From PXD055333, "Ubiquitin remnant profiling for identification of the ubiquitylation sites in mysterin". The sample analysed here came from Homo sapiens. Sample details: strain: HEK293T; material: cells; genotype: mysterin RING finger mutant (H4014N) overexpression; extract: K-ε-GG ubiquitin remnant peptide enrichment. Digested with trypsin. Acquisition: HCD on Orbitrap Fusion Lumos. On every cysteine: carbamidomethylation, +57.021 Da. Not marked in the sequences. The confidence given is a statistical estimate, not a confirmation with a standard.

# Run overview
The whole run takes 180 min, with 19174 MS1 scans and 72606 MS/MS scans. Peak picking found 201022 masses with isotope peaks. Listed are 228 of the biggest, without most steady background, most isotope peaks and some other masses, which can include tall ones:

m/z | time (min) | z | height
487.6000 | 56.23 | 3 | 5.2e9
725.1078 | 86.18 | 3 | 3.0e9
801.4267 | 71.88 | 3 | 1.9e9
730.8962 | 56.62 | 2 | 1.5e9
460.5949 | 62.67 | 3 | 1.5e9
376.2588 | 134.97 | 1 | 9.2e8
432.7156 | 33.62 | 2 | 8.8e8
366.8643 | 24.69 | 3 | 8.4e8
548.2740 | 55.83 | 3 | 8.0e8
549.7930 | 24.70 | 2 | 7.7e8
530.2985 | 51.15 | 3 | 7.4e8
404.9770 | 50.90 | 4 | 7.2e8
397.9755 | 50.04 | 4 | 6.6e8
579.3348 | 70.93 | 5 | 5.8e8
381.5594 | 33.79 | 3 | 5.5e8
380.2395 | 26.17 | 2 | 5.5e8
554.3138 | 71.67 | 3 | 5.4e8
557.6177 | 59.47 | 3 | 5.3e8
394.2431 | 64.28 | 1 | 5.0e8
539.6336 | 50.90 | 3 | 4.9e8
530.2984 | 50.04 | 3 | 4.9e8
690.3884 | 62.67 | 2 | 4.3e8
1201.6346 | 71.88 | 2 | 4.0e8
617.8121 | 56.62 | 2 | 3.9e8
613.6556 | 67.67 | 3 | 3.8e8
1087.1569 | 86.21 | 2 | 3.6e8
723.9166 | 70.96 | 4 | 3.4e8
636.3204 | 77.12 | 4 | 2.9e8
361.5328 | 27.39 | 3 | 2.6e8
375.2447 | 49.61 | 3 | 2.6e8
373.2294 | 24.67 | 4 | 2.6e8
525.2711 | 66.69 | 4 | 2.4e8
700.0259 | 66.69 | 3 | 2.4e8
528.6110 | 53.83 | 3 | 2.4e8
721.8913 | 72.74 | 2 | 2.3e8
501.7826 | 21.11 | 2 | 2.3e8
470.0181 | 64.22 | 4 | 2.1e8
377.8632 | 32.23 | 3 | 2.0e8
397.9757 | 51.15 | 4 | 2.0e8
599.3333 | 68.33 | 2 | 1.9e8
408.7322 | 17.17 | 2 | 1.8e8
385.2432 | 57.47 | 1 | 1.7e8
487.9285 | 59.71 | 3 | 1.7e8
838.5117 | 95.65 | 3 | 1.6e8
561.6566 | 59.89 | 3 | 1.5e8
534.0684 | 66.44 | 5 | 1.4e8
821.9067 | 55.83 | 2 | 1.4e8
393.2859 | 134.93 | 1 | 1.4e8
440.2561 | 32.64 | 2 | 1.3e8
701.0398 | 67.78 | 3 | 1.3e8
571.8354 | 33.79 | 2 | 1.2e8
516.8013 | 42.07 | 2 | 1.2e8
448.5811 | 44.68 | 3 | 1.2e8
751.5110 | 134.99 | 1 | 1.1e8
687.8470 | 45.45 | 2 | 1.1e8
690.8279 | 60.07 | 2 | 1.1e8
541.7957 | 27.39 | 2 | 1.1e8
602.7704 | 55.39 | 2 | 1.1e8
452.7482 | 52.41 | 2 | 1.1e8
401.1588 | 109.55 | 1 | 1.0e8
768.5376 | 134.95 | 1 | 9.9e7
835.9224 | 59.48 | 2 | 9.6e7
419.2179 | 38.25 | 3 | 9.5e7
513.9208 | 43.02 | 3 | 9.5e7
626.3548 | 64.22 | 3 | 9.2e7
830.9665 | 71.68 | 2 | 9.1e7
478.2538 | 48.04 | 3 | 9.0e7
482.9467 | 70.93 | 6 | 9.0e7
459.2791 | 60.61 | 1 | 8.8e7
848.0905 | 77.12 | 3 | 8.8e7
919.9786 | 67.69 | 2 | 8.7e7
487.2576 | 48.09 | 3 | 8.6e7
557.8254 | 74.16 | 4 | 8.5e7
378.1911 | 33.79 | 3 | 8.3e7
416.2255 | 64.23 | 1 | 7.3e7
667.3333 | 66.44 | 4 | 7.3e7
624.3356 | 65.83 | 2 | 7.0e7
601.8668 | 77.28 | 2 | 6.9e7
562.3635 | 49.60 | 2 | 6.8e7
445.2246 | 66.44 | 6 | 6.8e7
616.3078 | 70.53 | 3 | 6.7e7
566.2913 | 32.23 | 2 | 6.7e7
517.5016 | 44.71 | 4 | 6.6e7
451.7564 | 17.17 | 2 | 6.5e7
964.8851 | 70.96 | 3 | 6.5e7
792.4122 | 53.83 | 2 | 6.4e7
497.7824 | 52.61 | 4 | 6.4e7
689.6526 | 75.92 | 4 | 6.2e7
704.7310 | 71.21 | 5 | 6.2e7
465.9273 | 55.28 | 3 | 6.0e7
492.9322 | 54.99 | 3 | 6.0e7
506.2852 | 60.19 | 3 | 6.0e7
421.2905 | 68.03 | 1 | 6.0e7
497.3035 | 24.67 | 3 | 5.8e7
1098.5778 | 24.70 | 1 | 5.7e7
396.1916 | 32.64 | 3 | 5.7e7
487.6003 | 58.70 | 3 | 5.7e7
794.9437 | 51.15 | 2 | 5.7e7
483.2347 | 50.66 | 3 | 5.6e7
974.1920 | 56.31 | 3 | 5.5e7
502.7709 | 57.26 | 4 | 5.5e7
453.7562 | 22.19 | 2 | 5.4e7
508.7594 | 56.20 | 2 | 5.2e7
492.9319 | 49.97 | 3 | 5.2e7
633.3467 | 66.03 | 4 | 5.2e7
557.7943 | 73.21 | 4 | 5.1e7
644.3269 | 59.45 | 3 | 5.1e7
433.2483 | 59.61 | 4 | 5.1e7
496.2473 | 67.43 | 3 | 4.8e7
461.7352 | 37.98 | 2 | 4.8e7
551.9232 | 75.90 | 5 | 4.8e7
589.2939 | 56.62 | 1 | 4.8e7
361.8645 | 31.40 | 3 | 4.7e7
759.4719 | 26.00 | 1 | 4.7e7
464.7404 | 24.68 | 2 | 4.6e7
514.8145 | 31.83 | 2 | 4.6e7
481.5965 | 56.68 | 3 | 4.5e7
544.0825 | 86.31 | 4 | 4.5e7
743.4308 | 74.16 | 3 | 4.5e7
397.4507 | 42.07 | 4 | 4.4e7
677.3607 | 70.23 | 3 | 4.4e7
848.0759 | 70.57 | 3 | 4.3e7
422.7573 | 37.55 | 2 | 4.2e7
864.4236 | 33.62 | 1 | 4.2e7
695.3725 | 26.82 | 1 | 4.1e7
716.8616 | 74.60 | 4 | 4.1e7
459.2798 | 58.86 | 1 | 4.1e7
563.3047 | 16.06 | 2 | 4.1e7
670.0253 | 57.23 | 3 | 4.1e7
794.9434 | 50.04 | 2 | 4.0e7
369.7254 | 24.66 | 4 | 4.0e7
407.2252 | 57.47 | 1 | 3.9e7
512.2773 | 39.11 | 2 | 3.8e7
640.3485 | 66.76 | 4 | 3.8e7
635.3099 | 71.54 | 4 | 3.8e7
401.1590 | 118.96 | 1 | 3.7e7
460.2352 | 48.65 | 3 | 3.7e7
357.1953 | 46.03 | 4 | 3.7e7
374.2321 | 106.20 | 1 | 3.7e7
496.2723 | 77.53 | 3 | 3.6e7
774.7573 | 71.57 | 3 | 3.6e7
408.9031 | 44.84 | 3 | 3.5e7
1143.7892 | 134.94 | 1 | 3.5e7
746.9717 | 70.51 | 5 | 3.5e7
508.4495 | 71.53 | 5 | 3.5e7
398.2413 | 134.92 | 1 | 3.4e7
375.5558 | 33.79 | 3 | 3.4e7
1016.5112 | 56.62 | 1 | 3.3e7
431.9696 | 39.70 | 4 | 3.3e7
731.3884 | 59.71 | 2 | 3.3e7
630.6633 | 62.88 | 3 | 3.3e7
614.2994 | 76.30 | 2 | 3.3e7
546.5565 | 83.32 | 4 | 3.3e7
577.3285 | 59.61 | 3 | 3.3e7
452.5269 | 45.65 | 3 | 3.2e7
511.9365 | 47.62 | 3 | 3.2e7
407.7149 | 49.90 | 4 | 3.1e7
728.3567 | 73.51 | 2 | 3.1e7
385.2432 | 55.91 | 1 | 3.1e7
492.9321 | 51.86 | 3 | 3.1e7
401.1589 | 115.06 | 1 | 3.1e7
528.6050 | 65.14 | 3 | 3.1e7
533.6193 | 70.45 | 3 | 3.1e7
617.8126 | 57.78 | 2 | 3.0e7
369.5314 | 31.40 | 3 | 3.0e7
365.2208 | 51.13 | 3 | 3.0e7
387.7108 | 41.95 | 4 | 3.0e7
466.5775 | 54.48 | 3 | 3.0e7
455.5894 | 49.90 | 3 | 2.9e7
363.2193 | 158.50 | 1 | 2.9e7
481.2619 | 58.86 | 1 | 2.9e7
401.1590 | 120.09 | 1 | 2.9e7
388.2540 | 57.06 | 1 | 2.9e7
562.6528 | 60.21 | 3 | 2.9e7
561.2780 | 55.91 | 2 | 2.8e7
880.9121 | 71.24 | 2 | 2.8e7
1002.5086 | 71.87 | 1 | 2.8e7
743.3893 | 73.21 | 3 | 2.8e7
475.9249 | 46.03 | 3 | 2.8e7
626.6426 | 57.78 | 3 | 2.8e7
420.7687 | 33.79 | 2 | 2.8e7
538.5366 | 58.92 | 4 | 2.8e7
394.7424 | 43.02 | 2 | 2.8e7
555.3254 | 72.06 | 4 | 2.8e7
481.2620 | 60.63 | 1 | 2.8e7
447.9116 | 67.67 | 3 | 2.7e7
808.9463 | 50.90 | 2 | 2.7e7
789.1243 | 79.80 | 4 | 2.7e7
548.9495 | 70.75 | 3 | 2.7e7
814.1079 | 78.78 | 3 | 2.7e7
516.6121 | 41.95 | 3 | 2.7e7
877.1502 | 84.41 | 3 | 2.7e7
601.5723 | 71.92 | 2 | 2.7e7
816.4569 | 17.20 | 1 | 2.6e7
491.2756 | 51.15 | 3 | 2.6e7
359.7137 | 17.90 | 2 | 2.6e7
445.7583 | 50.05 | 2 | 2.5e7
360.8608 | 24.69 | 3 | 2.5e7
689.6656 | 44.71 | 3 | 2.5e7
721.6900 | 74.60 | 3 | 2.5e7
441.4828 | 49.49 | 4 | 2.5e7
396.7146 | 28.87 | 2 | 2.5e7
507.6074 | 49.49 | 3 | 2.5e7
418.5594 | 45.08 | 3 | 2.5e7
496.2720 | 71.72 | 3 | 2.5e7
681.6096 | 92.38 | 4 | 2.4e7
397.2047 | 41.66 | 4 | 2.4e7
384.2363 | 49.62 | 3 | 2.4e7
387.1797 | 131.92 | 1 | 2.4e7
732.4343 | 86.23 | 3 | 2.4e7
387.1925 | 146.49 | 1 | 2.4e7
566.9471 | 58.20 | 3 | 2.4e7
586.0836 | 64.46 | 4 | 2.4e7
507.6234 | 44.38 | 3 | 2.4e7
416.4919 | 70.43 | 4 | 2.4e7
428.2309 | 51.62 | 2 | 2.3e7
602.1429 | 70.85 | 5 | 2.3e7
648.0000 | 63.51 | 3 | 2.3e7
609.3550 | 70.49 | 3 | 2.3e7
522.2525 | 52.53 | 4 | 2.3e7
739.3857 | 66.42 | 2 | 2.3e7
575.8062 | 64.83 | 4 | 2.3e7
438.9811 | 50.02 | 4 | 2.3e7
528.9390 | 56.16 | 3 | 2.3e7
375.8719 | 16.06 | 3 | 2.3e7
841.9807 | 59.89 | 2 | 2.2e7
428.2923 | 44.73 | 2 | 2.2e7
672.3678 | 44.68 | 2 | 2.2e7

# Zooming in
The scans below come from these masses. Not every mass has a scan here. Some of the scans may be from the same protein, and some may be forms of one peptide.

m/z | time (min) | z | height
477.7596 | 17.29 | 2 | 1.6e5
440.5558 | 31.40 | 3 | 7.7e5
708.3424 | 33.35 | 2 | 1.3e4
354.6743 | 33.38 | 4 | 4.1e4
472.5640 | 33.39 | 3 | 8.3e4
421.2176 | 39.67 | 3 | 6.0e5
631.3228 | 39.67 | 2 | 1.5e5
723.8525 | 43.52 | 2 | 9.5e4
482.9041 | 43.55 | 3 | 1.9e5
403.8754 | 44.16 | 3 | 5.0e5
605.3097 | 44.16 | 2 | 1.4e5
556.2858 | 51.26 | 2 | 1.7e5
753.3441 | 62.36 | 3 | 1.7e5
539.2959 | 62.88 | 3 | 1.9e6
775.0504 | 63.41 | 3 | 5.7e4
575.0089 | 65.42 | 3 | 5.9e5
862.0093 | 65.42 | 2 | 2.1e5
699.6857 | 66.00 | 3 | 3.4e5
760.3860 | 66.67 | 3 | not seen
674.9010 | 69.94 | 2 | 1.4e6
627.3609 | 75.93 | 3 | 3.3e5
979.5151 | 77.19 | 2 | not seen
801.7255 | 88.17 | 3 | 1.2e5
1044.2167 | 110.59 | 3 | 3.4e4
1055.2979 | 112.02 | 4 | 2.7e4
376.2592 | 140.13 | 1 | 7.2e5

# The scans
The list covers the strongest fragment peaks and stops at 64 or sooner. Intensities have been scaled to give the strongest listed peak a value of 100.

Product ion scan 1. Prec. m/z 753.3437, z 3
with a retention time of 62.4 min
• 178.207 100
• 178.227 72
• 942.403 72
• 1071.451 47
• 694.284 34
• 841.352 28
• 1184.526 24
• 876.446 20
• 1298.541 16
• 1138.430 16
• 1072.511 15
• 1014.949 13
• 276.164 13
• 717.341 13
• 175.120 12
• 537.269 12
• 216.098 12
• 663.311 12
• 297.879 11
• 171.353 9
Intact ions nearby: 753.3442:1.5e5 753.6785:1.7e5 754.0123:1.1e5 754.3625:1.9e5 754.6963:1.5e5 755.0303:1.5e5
Best hit: QTSQCLK[GG]NLETFCEETR, 99%
Labelled peaks:
- y7, 942.403
- y8, 1071.451
- y5, 694.284
- y6, 841.352
- y9, 1184.526
- y15 2+, 1014.949
- y2, 276.164
- y1, 175.120
- int(SQ), 216.098

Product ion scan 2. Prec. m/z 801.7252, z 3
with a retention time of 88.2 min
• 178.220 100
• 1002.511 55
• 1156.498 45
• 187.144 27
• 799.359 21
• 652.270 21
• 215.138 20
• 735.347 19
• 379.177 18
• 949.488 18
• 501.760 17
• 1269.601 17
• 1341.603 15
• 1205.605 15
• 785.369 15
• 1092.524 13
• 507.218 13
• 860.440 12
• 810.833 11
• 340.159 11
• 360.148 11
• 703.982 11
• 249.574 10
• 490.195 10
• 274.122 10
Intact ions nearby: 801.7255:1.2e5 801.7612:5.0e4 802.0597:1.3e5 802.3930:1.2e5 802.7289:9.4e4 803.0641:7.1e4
Best hit: STGNFLTLTQAIDK[GG]FSADGM[Oxidation]R, 90%
Labelled peaks:
- y9, 1156.498
- y6, 652.270
- y3, 379.177
- y10, 1269.601
- y13 2+, 785.369
- b5, 507.218
- b4, 360.148
- b5-NH3, 490.195
- y5-H2O 2+, 274.122

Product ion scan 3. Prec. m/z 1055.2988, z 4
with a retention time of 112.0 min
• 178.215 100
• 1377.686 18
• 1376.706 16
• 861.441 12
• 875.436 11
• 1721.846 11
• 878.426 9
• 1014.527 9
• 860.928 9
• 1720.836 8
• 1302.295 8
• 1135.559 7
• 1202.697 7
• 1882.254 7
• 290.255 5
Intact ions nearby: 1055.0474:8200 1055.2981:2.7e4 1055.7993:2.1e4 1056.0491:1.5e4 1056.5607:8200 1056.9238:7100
Best hit: AK[GG]YGIRDDMVLPFEPVPVIEIPGFGNLSAVTICDELK as its M+1 isotope, 60% / anything else, 40%
Labelled peaks:
- b11, 1376.706
- b14 2+, 875.436
- y16 iso1, 1721.846
- y7, 878.426
- y16 2+, 860.928
- y16, 1720.836
- y10, 1135.559

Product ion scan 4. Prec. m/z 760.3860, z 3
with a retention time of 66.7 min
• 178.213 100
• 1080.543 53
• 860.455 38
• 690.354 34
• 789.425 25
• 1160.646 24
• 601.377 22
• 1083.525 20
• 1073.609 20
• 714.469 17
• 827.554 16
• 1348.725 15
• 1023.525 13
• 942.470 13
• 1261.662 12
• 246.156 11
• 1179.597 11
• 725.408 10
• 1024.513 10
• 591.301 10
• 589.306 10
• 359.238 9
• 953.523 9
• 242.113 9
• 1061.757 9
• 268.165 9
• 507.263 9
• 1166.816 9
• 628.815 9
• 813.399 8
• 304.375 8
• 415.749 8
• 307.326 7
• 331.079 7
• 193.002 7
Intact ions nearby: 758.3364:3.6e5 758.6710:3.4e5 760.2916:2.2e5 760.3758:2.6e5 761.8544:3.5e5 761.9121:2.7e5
Best hit: LPAVSSVACGASVGYAVTK[GG]DGR, 99%
Labelled peaks:
- y9, 1080.543
- y7, 860.455
- y5, 690.354
- y6, 789.425
- y21 2+, 1083.525
- y8, 1023.525
- b10, 942.470
- y10, 1179.597
- b8, 725.408
- b20 2+, 1024.513
- y4, 589.306
- int(PAV), 268.165
- y15 2+, 813.399

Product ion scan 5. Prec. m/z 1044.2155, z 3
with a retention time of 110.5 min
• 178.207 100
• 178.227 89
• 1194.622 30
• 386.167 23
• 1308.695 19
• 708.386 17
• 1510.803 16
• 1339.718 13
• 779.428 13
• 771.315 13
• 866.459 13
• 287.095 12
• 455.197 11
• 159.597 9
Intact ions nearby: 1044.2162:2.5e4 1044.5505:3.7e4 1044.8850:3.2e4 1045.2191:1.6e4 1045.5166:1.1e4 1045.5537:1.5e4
Best hit: DNGVVPVVK[GG]ELMGEEILGASLSAPLTSYK, 60% / anything else, 40%
Labelled peaks:
- y12, 1194.622
- b4, 386.167
- b25-NH3 2+, 1308.695
- y6, 708.386
- y7, 779.428
- y8, 866.459
- b3, 287.095

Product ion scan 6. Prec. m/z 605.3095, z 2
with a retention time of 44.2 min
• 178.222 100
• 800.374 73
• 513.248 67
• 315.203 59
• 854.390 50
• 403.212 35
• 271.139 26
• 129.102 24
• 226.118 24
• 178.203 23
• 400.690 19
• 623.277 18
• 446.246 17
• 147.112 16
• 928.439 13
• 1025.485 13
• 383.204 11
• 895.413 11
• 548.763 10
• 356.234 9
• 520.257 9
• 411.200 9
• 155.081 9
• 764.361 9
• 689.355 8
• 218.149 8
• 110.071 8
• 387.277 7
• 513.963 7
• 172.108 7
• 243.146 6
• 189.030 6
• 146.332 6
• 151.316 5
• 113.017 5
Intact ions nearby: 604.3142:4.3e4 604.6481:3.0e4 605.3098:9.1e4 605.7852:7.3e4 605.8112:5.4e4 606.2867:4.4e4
Best hit: LK[GG]NYMMPAK, 99%
Labelled peaks:
- y3, 315.203
- y7, 854.390
- y1-H2O, 129.102
- y4, 446.246
- y1, 147.112
- b6, 895.413
- y8 2+, 548.763
- b2, 356.234
- b5, 764.361
- y2, 218.149
Looks chimeric with: GGAPGAPQGDPMR, 2+, precursor 605.79. Ions: y3 403.212, b6 411.200, y7 800.374, y10 1025.485

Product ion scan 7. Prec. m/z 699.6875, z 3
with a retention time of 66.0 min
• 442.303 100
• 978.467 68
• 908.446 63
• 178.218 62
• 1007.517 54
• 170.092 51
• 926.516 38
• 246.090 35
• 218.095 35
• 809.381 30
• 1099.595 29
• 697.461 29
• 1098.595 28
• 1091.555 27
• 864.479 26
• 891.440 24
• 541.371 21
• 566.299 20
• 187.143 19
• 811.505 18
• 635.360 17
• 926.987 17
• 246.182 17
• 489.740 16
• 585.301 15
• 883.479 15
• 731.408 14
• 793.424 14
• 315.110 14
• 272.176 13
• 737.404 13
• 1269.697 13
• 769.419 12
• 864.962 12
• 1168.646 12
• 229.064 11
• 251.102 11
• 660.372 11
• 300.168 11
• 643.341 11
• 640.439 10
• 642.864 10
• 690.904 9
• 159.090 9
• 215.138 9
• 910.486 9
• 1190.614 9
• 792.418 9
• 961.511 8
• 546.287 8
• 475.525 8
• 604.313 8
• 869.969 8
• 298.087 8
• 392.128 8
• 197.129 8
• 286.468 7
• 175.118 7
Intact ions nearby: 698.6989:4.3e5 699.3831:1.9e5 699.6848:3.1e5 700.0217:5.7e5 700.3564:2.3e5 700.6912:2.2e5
Best hit: NMSYQGFTK[GG]DNGVVPVVK, 99%
Labelled peaks:
- y4, 442.303
- y9, 926.516
- b2, 246.090
- a2, 218.095
- y7, 697.461
- y5, 541.371
- y8, 811.505
- y11 2+, 635.360
- y2, 246.182
- b3-H2O, 315.110
- y13 2+, 737.404
- y11, 1269.697
- b2-NH3, 229.064
- y6, 640.439
- y14-H2O 2+, 792.418

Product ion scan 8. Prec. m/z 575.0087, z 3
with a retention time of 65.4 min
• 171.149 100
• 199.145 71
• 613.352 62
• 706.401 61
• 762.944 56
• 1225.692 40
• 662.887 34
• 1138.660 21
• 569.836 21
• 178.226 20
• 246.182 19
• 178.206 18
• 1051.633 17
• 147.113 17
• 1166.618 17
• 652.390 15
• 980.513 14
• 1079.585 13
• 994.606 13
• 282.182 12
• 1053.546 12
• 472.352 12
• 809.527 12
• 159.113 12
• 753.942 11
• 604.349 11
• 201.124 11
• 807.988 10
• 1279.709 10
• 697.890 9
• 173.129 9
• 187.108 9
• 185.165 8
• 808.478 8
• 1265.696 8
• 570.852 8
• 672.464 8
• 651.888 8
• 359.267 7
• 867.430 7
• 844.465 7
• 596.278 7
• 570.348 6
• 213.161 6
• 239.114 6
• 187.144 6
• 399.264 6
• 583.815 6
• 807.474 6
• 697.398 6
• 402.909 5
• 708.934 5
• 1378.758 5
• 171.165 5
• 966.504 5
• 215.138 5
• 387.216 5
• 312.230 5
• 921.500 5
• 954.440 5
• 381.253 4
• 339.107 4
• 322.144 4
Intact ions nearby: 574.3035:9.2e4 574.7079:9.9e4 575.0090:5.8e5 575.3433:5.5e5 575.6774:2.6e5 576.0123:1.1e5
Best hit: VVLSVSSGGQHTVLLVK, 99%
Labelled peaks:
- a2, 171.149
- b2, 199.145
- y12 2+, 613.352
- y14 2+, 706.401
- y15 2+, 762.944
- y12, 1225.692
- y13 2+, 662.887
- y11, 1138.660
- y11 2+, 569.836
- y2, 246.182
- y10, 1051.633
- y1, 147.113
- y9, 994.606
- y4, 472.352
- y7, 809.527
- int(SV-CO), 159.113
- y15-H2O 2+, 753.942
- y12-H2O 2+, 604.349
- int(LS), 201.124
- y14-NH3 2+, 697.890
- int(LS-CO), 173.129
- int(SV), 187.108
- int(VL-CO), 185.165
- y6, 672.464
- y3, 359.267
- int(VL), 213.161
- int(HT), 239.114
- b4, 399.264
- y14-H2O 2+, 697.398
- b3, 312.230
- b4-H2O, 381.253

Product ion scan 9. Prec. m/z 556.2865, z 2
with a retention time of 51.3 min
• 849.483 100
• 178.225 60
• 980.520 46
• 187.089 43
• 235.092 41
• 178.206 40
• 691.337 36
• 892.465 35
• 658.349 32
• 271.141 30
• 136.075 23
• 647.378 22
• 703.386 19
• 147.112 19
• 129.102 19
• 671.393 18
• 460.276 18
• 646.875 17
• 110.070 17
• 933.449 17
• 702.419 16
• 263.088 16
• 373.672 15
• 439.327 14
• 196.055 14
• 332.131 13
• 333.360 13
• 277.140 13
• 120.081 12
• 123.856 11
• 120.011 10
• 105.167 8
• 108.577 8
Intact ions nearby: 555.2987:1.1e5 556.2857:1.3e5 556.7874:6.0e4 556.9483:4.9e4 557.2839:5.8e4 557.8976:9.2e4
Best hit: MMFK[GG]EALK, 99%
Labelled peaks:
- y6, 849.483
- y7, 980.520
- a2, 235.092
- y1, 147.112
- y1-H2O, 129.102
- y4, 460.276
- y5, 702.419
- b2, 263.088
- F immonium, 120.081

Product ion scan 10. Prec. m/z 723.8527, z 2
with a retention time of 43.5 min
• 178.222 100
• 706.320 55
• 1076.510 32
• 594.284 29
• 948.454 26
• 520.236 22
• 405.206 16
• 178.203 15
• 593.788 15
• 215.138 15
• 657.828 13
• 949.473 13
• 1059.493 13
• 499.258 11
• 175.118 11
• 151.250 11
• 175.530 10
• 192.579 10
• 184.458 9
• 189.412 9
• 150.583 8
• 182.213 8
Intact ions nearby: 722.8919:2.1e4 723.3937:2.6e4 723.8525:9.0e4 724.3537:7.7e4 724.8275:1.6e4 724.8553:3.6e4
Best hit: EIQQK[GG]WDTER, 99%
Labelled peaks:
- y5, 706.320
- y7, 1076.510
- y8-NH3 2+, 594.284
- y6, 948.454
- y4, 520.236
- y3, 405.206
- y8-H2O 2+, 593.788
- a2, 215.138
- y7-NH3, 1059.493
- b4, 499.258
- y1, 175.118

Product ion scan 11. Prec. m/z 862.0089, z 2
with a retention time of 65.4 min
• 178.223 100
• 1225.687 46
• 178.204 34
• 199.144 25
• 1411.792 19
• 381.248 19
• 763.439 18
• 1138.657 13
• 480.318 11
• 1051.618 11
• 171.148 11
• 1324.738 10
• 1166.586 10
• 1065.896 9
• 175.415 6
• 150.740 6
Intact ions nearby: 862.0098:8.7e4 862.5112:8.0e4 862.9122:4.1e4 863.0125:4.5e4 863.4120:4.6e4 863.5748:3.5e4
The same neutral mass as scan 8, at another charge and at about the same time. The peaks in common include that scan's b2, y10, y11 and y12.
Best hit: VVLSVSSGGQHTVLLVK, 90%
Labelled peaks:
- y12, 1225.687
- b2, 199.144
- y14, 1411.792
- b4-H2O, 381.248
- y11, 1138.657
- b5-H2O, 480.318
- y10, 1051.618
- a2, 171.148
- y13, 1324.738

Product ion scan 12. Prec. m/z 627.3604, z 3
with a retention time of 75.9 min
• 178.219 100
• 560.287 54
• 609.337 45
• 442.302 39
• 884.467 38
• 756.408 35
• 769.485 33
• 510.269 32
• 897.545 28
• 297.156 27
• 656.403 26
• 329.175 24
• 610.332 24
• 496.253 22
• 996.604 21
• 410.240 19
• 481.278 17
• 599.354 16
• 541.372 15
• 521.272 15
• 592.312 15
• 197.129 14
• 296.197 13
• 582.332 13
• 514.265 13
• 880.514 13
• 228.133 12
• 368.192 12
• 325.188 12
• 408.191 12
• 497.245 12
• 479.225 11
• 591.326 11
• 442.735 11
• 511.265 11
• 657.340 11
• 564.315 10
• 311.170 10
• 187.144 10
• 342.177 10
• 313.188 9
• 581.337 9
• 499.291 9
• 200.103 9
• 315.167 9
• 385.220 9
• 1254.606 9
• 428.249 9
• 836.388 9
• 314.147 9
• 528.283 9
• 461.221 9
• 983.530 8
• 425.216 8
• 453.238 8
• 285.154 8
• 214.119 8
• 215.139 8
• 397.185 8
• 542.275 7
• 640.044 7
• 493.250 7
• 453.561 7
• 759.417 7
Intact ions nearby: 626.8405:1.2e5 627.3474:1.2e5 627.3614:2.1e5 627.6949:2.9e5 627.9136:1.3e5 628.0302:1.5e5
Best hit: K[GG]SMVPVQVQLDVPVVK, 99%
Labelled peaks:
- b4, 560.287
- y4, 442.302
- b7, 884.467
- b6, 756.408
- y7, 769.485
- y8, 897.545
- y6, 656.403
- b5 2+, 329.175
- y9, 996.604
- y5, 541.372
- int(VPV), 296.197
- y8-NH3, 880.514
- int(PVQ), 325.188
- b7 2+, 442.735
- b5, 657.340
- b3, 461.221
- b8, 983.530
- b4-H2O, 542.275
- b13-H2O 2+, 759.417

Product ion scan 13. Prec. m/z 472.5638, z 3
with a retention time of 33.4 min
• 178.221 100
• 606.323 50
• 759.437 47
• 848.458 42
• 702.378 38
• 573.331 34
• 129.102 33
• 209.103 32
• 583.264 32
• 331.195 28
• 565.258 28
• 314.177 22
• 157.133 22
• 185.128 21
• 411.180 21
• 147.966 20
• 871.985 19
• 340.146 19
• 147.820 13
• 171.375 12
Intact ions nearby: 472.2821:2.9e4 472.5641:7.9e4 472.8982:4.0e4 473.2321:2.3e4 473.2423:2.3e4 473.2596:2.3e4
Best hit: AHMAATMEK[GG]SPK, 99%
Labelled peaks:
- y5, 702.378
- y4, 573.331
- y1-H2O, 129.102
- b2, 209.103
- b6, 583.264
- y3, 331.195
- b6-H2O, 565.258
- y3-NH3, 314.177
- b4, 411.180
- b3, 340.146

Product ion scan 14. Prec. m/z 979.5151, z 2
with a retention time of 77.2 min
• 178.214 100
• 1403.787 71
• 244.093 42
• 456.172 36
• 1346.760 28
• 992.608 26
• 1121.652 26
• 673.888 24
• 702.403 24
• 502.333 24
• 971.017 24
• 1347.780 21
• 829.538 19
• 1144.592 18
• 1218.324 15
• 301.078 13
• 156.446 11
Best hit: [Gln->pyro-Glu]-QTGEGVGPQEYTLLK[GG]LK, 75% / [Gln->pyro-Glu]-QTGEGVGPQEYTLLKLK[GG], 15%
The fragments leave the site open.
Labelled peaks (first sequence):
- y11, 1403.787
- int(GEG), 244.093
- b5, 456.172
- y10, 1346.760
- y7, 992.608
- y8, 1121.652
- y10 2+, 673.888
- y11 2+, 702.403
- y3, 502.333
- y6, 829.538

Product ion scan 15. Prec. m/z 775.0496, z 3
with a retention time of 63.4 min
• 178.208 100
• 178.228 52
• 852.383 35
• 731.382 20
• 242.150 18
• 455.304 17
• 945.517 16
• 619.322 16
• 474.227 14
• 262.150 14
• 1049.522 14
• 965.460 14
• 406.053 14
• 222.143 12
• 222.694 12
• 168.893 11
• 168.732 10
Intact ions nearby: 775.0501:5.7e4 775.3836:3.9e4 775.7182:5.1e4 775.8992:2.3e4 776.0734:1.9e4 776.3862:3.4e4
Best hit: LQCIGK[GG]TVESQLYTNPDSR, 90%
Labelled peaks:
- y7, 852.383
- b2, 242.150
- y4, 474.227
- y2, 262.150
- y8, 965.460

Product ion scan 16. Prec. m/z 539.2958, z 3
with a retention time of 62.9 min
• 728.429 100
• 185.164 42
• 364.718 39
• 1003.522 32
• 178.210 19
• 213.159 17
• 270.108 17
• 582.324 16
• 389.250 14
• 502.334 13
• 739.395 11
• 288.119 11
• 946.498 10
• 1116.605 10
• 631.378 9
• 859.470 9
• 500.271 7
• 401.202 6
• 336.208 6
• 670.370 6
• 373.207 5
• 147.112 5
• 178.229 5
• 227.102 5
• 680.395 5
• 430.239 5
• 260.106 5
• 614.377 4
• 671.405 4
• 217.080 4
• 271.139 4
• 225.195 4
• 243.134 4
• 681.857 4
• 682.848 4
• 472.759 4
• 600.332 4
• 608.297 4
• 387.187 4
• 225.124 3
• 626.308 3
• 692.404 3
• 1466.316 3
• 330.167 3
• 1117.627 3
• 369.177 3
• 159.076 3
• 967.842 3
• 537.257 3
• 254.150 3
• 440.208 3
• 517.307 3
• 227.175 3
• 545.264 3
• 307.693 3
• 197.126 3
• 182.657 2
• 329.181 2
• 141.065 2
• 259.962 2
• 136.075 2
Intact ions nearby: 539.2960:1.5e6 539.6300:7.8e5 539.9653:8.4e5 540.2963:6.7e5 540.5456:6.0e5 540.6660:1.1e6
Best hit: VIASELGSMPELK[GG]K, 95%
Labelled peaks:
- y5, 728.429
- a2, 185.164
- y5 2+, 364.718
- y8, 1003.522
- b2, 213.159
- int(ASE-H2O), 270.108
- int(PELK[GG]), 582.324
- y2, 389.250
- y3, 502.334
- b8-H2O, 739.395
- int(ASE), 288.119
- y7, 946.498
- y9, 1116.605
- y4, 631.378
- y6, 859.470
- b5, 500.271
- int(IASE), 401.202
- b7, 670.370
- y1, 147.112
- int(PE), 227.102
- y6 2+, 430.239
- int(SE), 217.080
- int(EL), 243.134
- int(SELG), 387.187
- int(EL-H2O), 225.124
- int(SEL), 330.167
- int(AS), 159.076
- int(AS-H2O), 141.065

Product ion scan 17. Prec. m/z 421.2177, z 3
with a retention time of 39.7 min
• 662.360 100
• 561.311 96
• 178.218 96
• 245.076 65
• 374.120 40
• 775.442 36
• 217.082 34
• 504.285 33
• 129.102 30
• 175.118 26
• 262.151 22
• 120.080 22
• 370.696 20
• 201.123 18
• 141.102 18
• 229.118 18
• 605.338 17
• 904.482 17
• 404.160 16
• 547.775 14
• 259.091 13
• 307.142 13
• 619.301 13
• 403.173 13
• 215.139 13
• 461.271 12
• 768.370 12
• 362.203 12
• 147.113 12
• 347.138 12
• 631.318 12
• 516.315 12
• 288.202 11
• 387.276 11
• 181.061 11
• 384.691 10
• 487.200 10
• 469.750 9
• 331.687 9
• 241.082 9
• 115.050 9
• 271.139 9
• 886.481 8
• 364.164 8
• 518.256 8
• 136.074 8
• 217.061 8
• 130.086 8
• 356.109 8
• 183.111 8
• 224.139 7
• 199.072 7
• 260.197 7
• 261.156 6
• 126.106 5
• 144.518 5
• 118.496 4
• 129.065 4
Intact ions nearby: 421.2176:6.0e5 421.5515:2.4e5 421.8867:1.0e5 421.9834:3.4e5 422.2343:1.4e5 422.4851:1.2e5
Best hit: IDEELTGK[GG]SR, 99%
Labelled peaks:
- y5, 662.360
- y4, 561.311
- int(DEE), 374.120
- y6, 775.442
- y3, 504.285
- y1, 175.118
- y2, 262.151
- a2, 201.123
- b2, 229.118
- y7, 904.482
- precursor 2+, 631.318
- b4, 487.200
- y5 2+, 331.687
- y7-H2O, 886.481
- int(DEE-H2O), 356.109

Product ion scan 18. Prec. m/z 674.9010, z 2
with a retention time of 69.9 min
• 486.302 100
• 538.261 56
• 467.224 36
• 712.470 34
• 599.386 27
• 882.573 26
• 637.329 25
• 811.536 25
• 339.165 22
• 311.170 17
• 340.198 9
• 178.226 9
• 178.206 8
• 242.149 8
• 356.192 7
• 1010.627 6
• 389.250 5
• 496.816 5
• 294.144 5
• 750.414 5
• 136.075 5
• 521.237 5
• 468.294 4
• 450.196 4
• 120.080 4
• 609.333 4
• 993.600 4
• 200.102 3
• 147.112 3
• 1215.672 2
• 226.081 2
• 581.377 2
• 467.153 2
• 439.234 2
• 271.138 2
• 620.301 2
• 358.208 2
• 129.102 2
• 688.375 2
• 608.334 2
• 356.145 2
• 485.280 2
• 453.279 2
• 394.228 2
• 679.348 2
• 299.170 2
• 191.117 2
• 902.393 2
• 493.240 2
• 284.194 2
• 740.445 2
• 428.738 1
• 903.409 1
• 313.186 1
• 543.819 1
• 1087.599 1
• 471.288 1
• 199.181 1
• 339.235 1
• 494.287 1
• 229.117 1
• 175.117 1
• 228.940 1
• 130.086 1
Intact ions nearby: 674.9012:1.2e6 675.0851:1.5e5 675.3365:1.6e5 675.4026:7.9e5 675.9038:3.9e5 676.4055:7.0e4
Best hit: KGTAKVDFLK[GG]K, 70% / KGTAKVDFLKK[GG], 15% / anything else, 15%
The fragments leave the site open.
Labelled peaks (first sequence):
- b5, 486.302
- b4-H2O, 340.198
- y2, 389.250
- b5-H2O, 468.294
- F immonium, 120.080
- y1, 147.112
- b4, 358.208
- y1-H2O, 129.102
- y1-NH3, 130.086

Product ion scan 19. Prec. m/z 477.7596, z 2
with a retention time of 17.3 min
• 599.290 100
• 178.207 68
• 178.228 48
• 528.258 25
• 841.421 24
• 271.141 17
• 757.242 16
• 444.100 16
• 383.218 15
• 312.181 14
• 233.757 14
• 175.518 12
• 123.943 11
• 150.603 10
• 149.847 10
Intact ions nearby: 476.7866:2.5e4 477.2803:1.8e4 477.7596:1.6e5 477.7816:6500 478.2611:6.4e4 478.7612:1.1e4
Best hit: LK[GG]ASEHR, 99%
Labelled peaks:
- y5, 599.290
- y4, 528.258
- y6, 841.421
- y2, 312.181

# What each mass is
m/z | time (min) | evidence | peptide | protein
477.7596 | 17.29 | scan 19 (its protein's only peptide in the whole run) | LK[GG]ASEHR | ATAD3B (rests on one peptide)
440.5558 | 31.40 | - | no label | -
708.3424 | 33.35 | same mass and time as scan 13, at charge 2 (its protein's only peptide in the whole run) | AHMAATMEK[GG]SPK | TMEM100 (rests on one peptide)
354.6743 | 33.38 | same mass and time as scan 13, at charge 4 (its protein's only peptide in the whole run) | AHMAATMEK[GG]SPK | TMEM100 (rests on one peptide)
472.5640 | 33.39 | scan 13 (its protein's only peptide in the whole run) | AHMAATMEK[GG]SPK | TMEM100 (rests on one peptide)
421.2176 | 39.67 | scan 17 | IDEELTGK[GG]SR | NUP85
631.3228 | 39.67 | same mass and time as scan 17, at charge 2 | IDEELTGK[GG]SR | NUP85
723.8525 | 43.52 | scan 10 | EIQQK[GG]WDTER | LARS1
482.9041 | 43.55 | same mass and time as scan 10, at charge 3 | EIQQK[GG]WDTER | LARS1
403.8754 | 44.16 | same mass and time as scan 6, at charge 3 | LK[GG]NYMMPAK | LARS1
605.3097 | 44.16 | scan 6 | LK[GG]NYMMPAK | LARS1
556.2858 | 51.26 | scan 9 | MMFK[GG]EALK | LARS1
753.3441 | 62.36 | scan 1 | QTSQCLK[GG]NLETFCEETR | LARS1
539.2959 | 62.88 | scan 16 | VIASELGSMPELK[GG]K | LARS1
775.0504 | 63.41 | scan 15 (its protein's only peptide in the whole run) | LQCIGK[GG]TVESQLYTNPDSR | DOCK4 (rests on one peptide)
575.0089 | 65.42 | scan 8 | VVLSVSSGGQHTVLLVK | RCC1
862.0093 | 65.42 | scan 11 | VVLSVSSGGQHTVLLVK | RCC1
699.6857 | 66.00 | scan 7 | NMSYQGFTK[GG]DNGVVPVVK | LARS1
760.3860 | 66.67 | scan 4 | LPAVSSVACGASVGYAVTK[GG]DGR | RCC1
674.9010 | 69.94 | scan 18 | KGTAKVDFLK[GG]K (site uncertain) | LARS1
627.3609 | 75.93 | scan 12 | K[GG]SMVPVQVQLDVPVVK | RCC1
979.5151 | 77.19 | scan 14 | [Gln->pyro-Glu]-QTGEGVGPQEYTLLK[GG]LK (site uncertain) | LARS1
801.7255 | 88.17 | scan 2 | STGNFLTLTQAIDK[GG]FSADGM[Oxidation]R | LARS1
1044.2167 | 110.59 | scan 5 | DNGVVPVVK[GG]ELMGEEILGASLSAPLTSYK (uncertain) | LARS1, if the peptide is right
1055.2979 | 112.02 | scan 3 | AK[GG]YGIRDDMVLPFEPVPVIEIPGFGNLSAVTICDELK as its M+1 isotope (uncertain) | LARS1, if the peptide is right
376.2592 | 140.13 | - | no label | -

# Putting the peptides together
- Scans 1, 2, 6, 7, 9, 10, 14, 16 and 18: 9 peptides of Leucine--tRNA ligase, cytoplasmic (LARS1, Q9P2J5). These scans cover residues 5-15, 19-28, 254-270, 333-350, 542-558, 720-740, 815-822, 913-921 and 971-984 of its 1176 residues. Scans 3 and 5 may belong here too.
- Scans 4, 8, 11 and 12: 3 peptides of Regulator of chromosome condensation (RCC1, P18754). These scans cover residues 161-176, 344-365 and 400-416 of its 421 residues.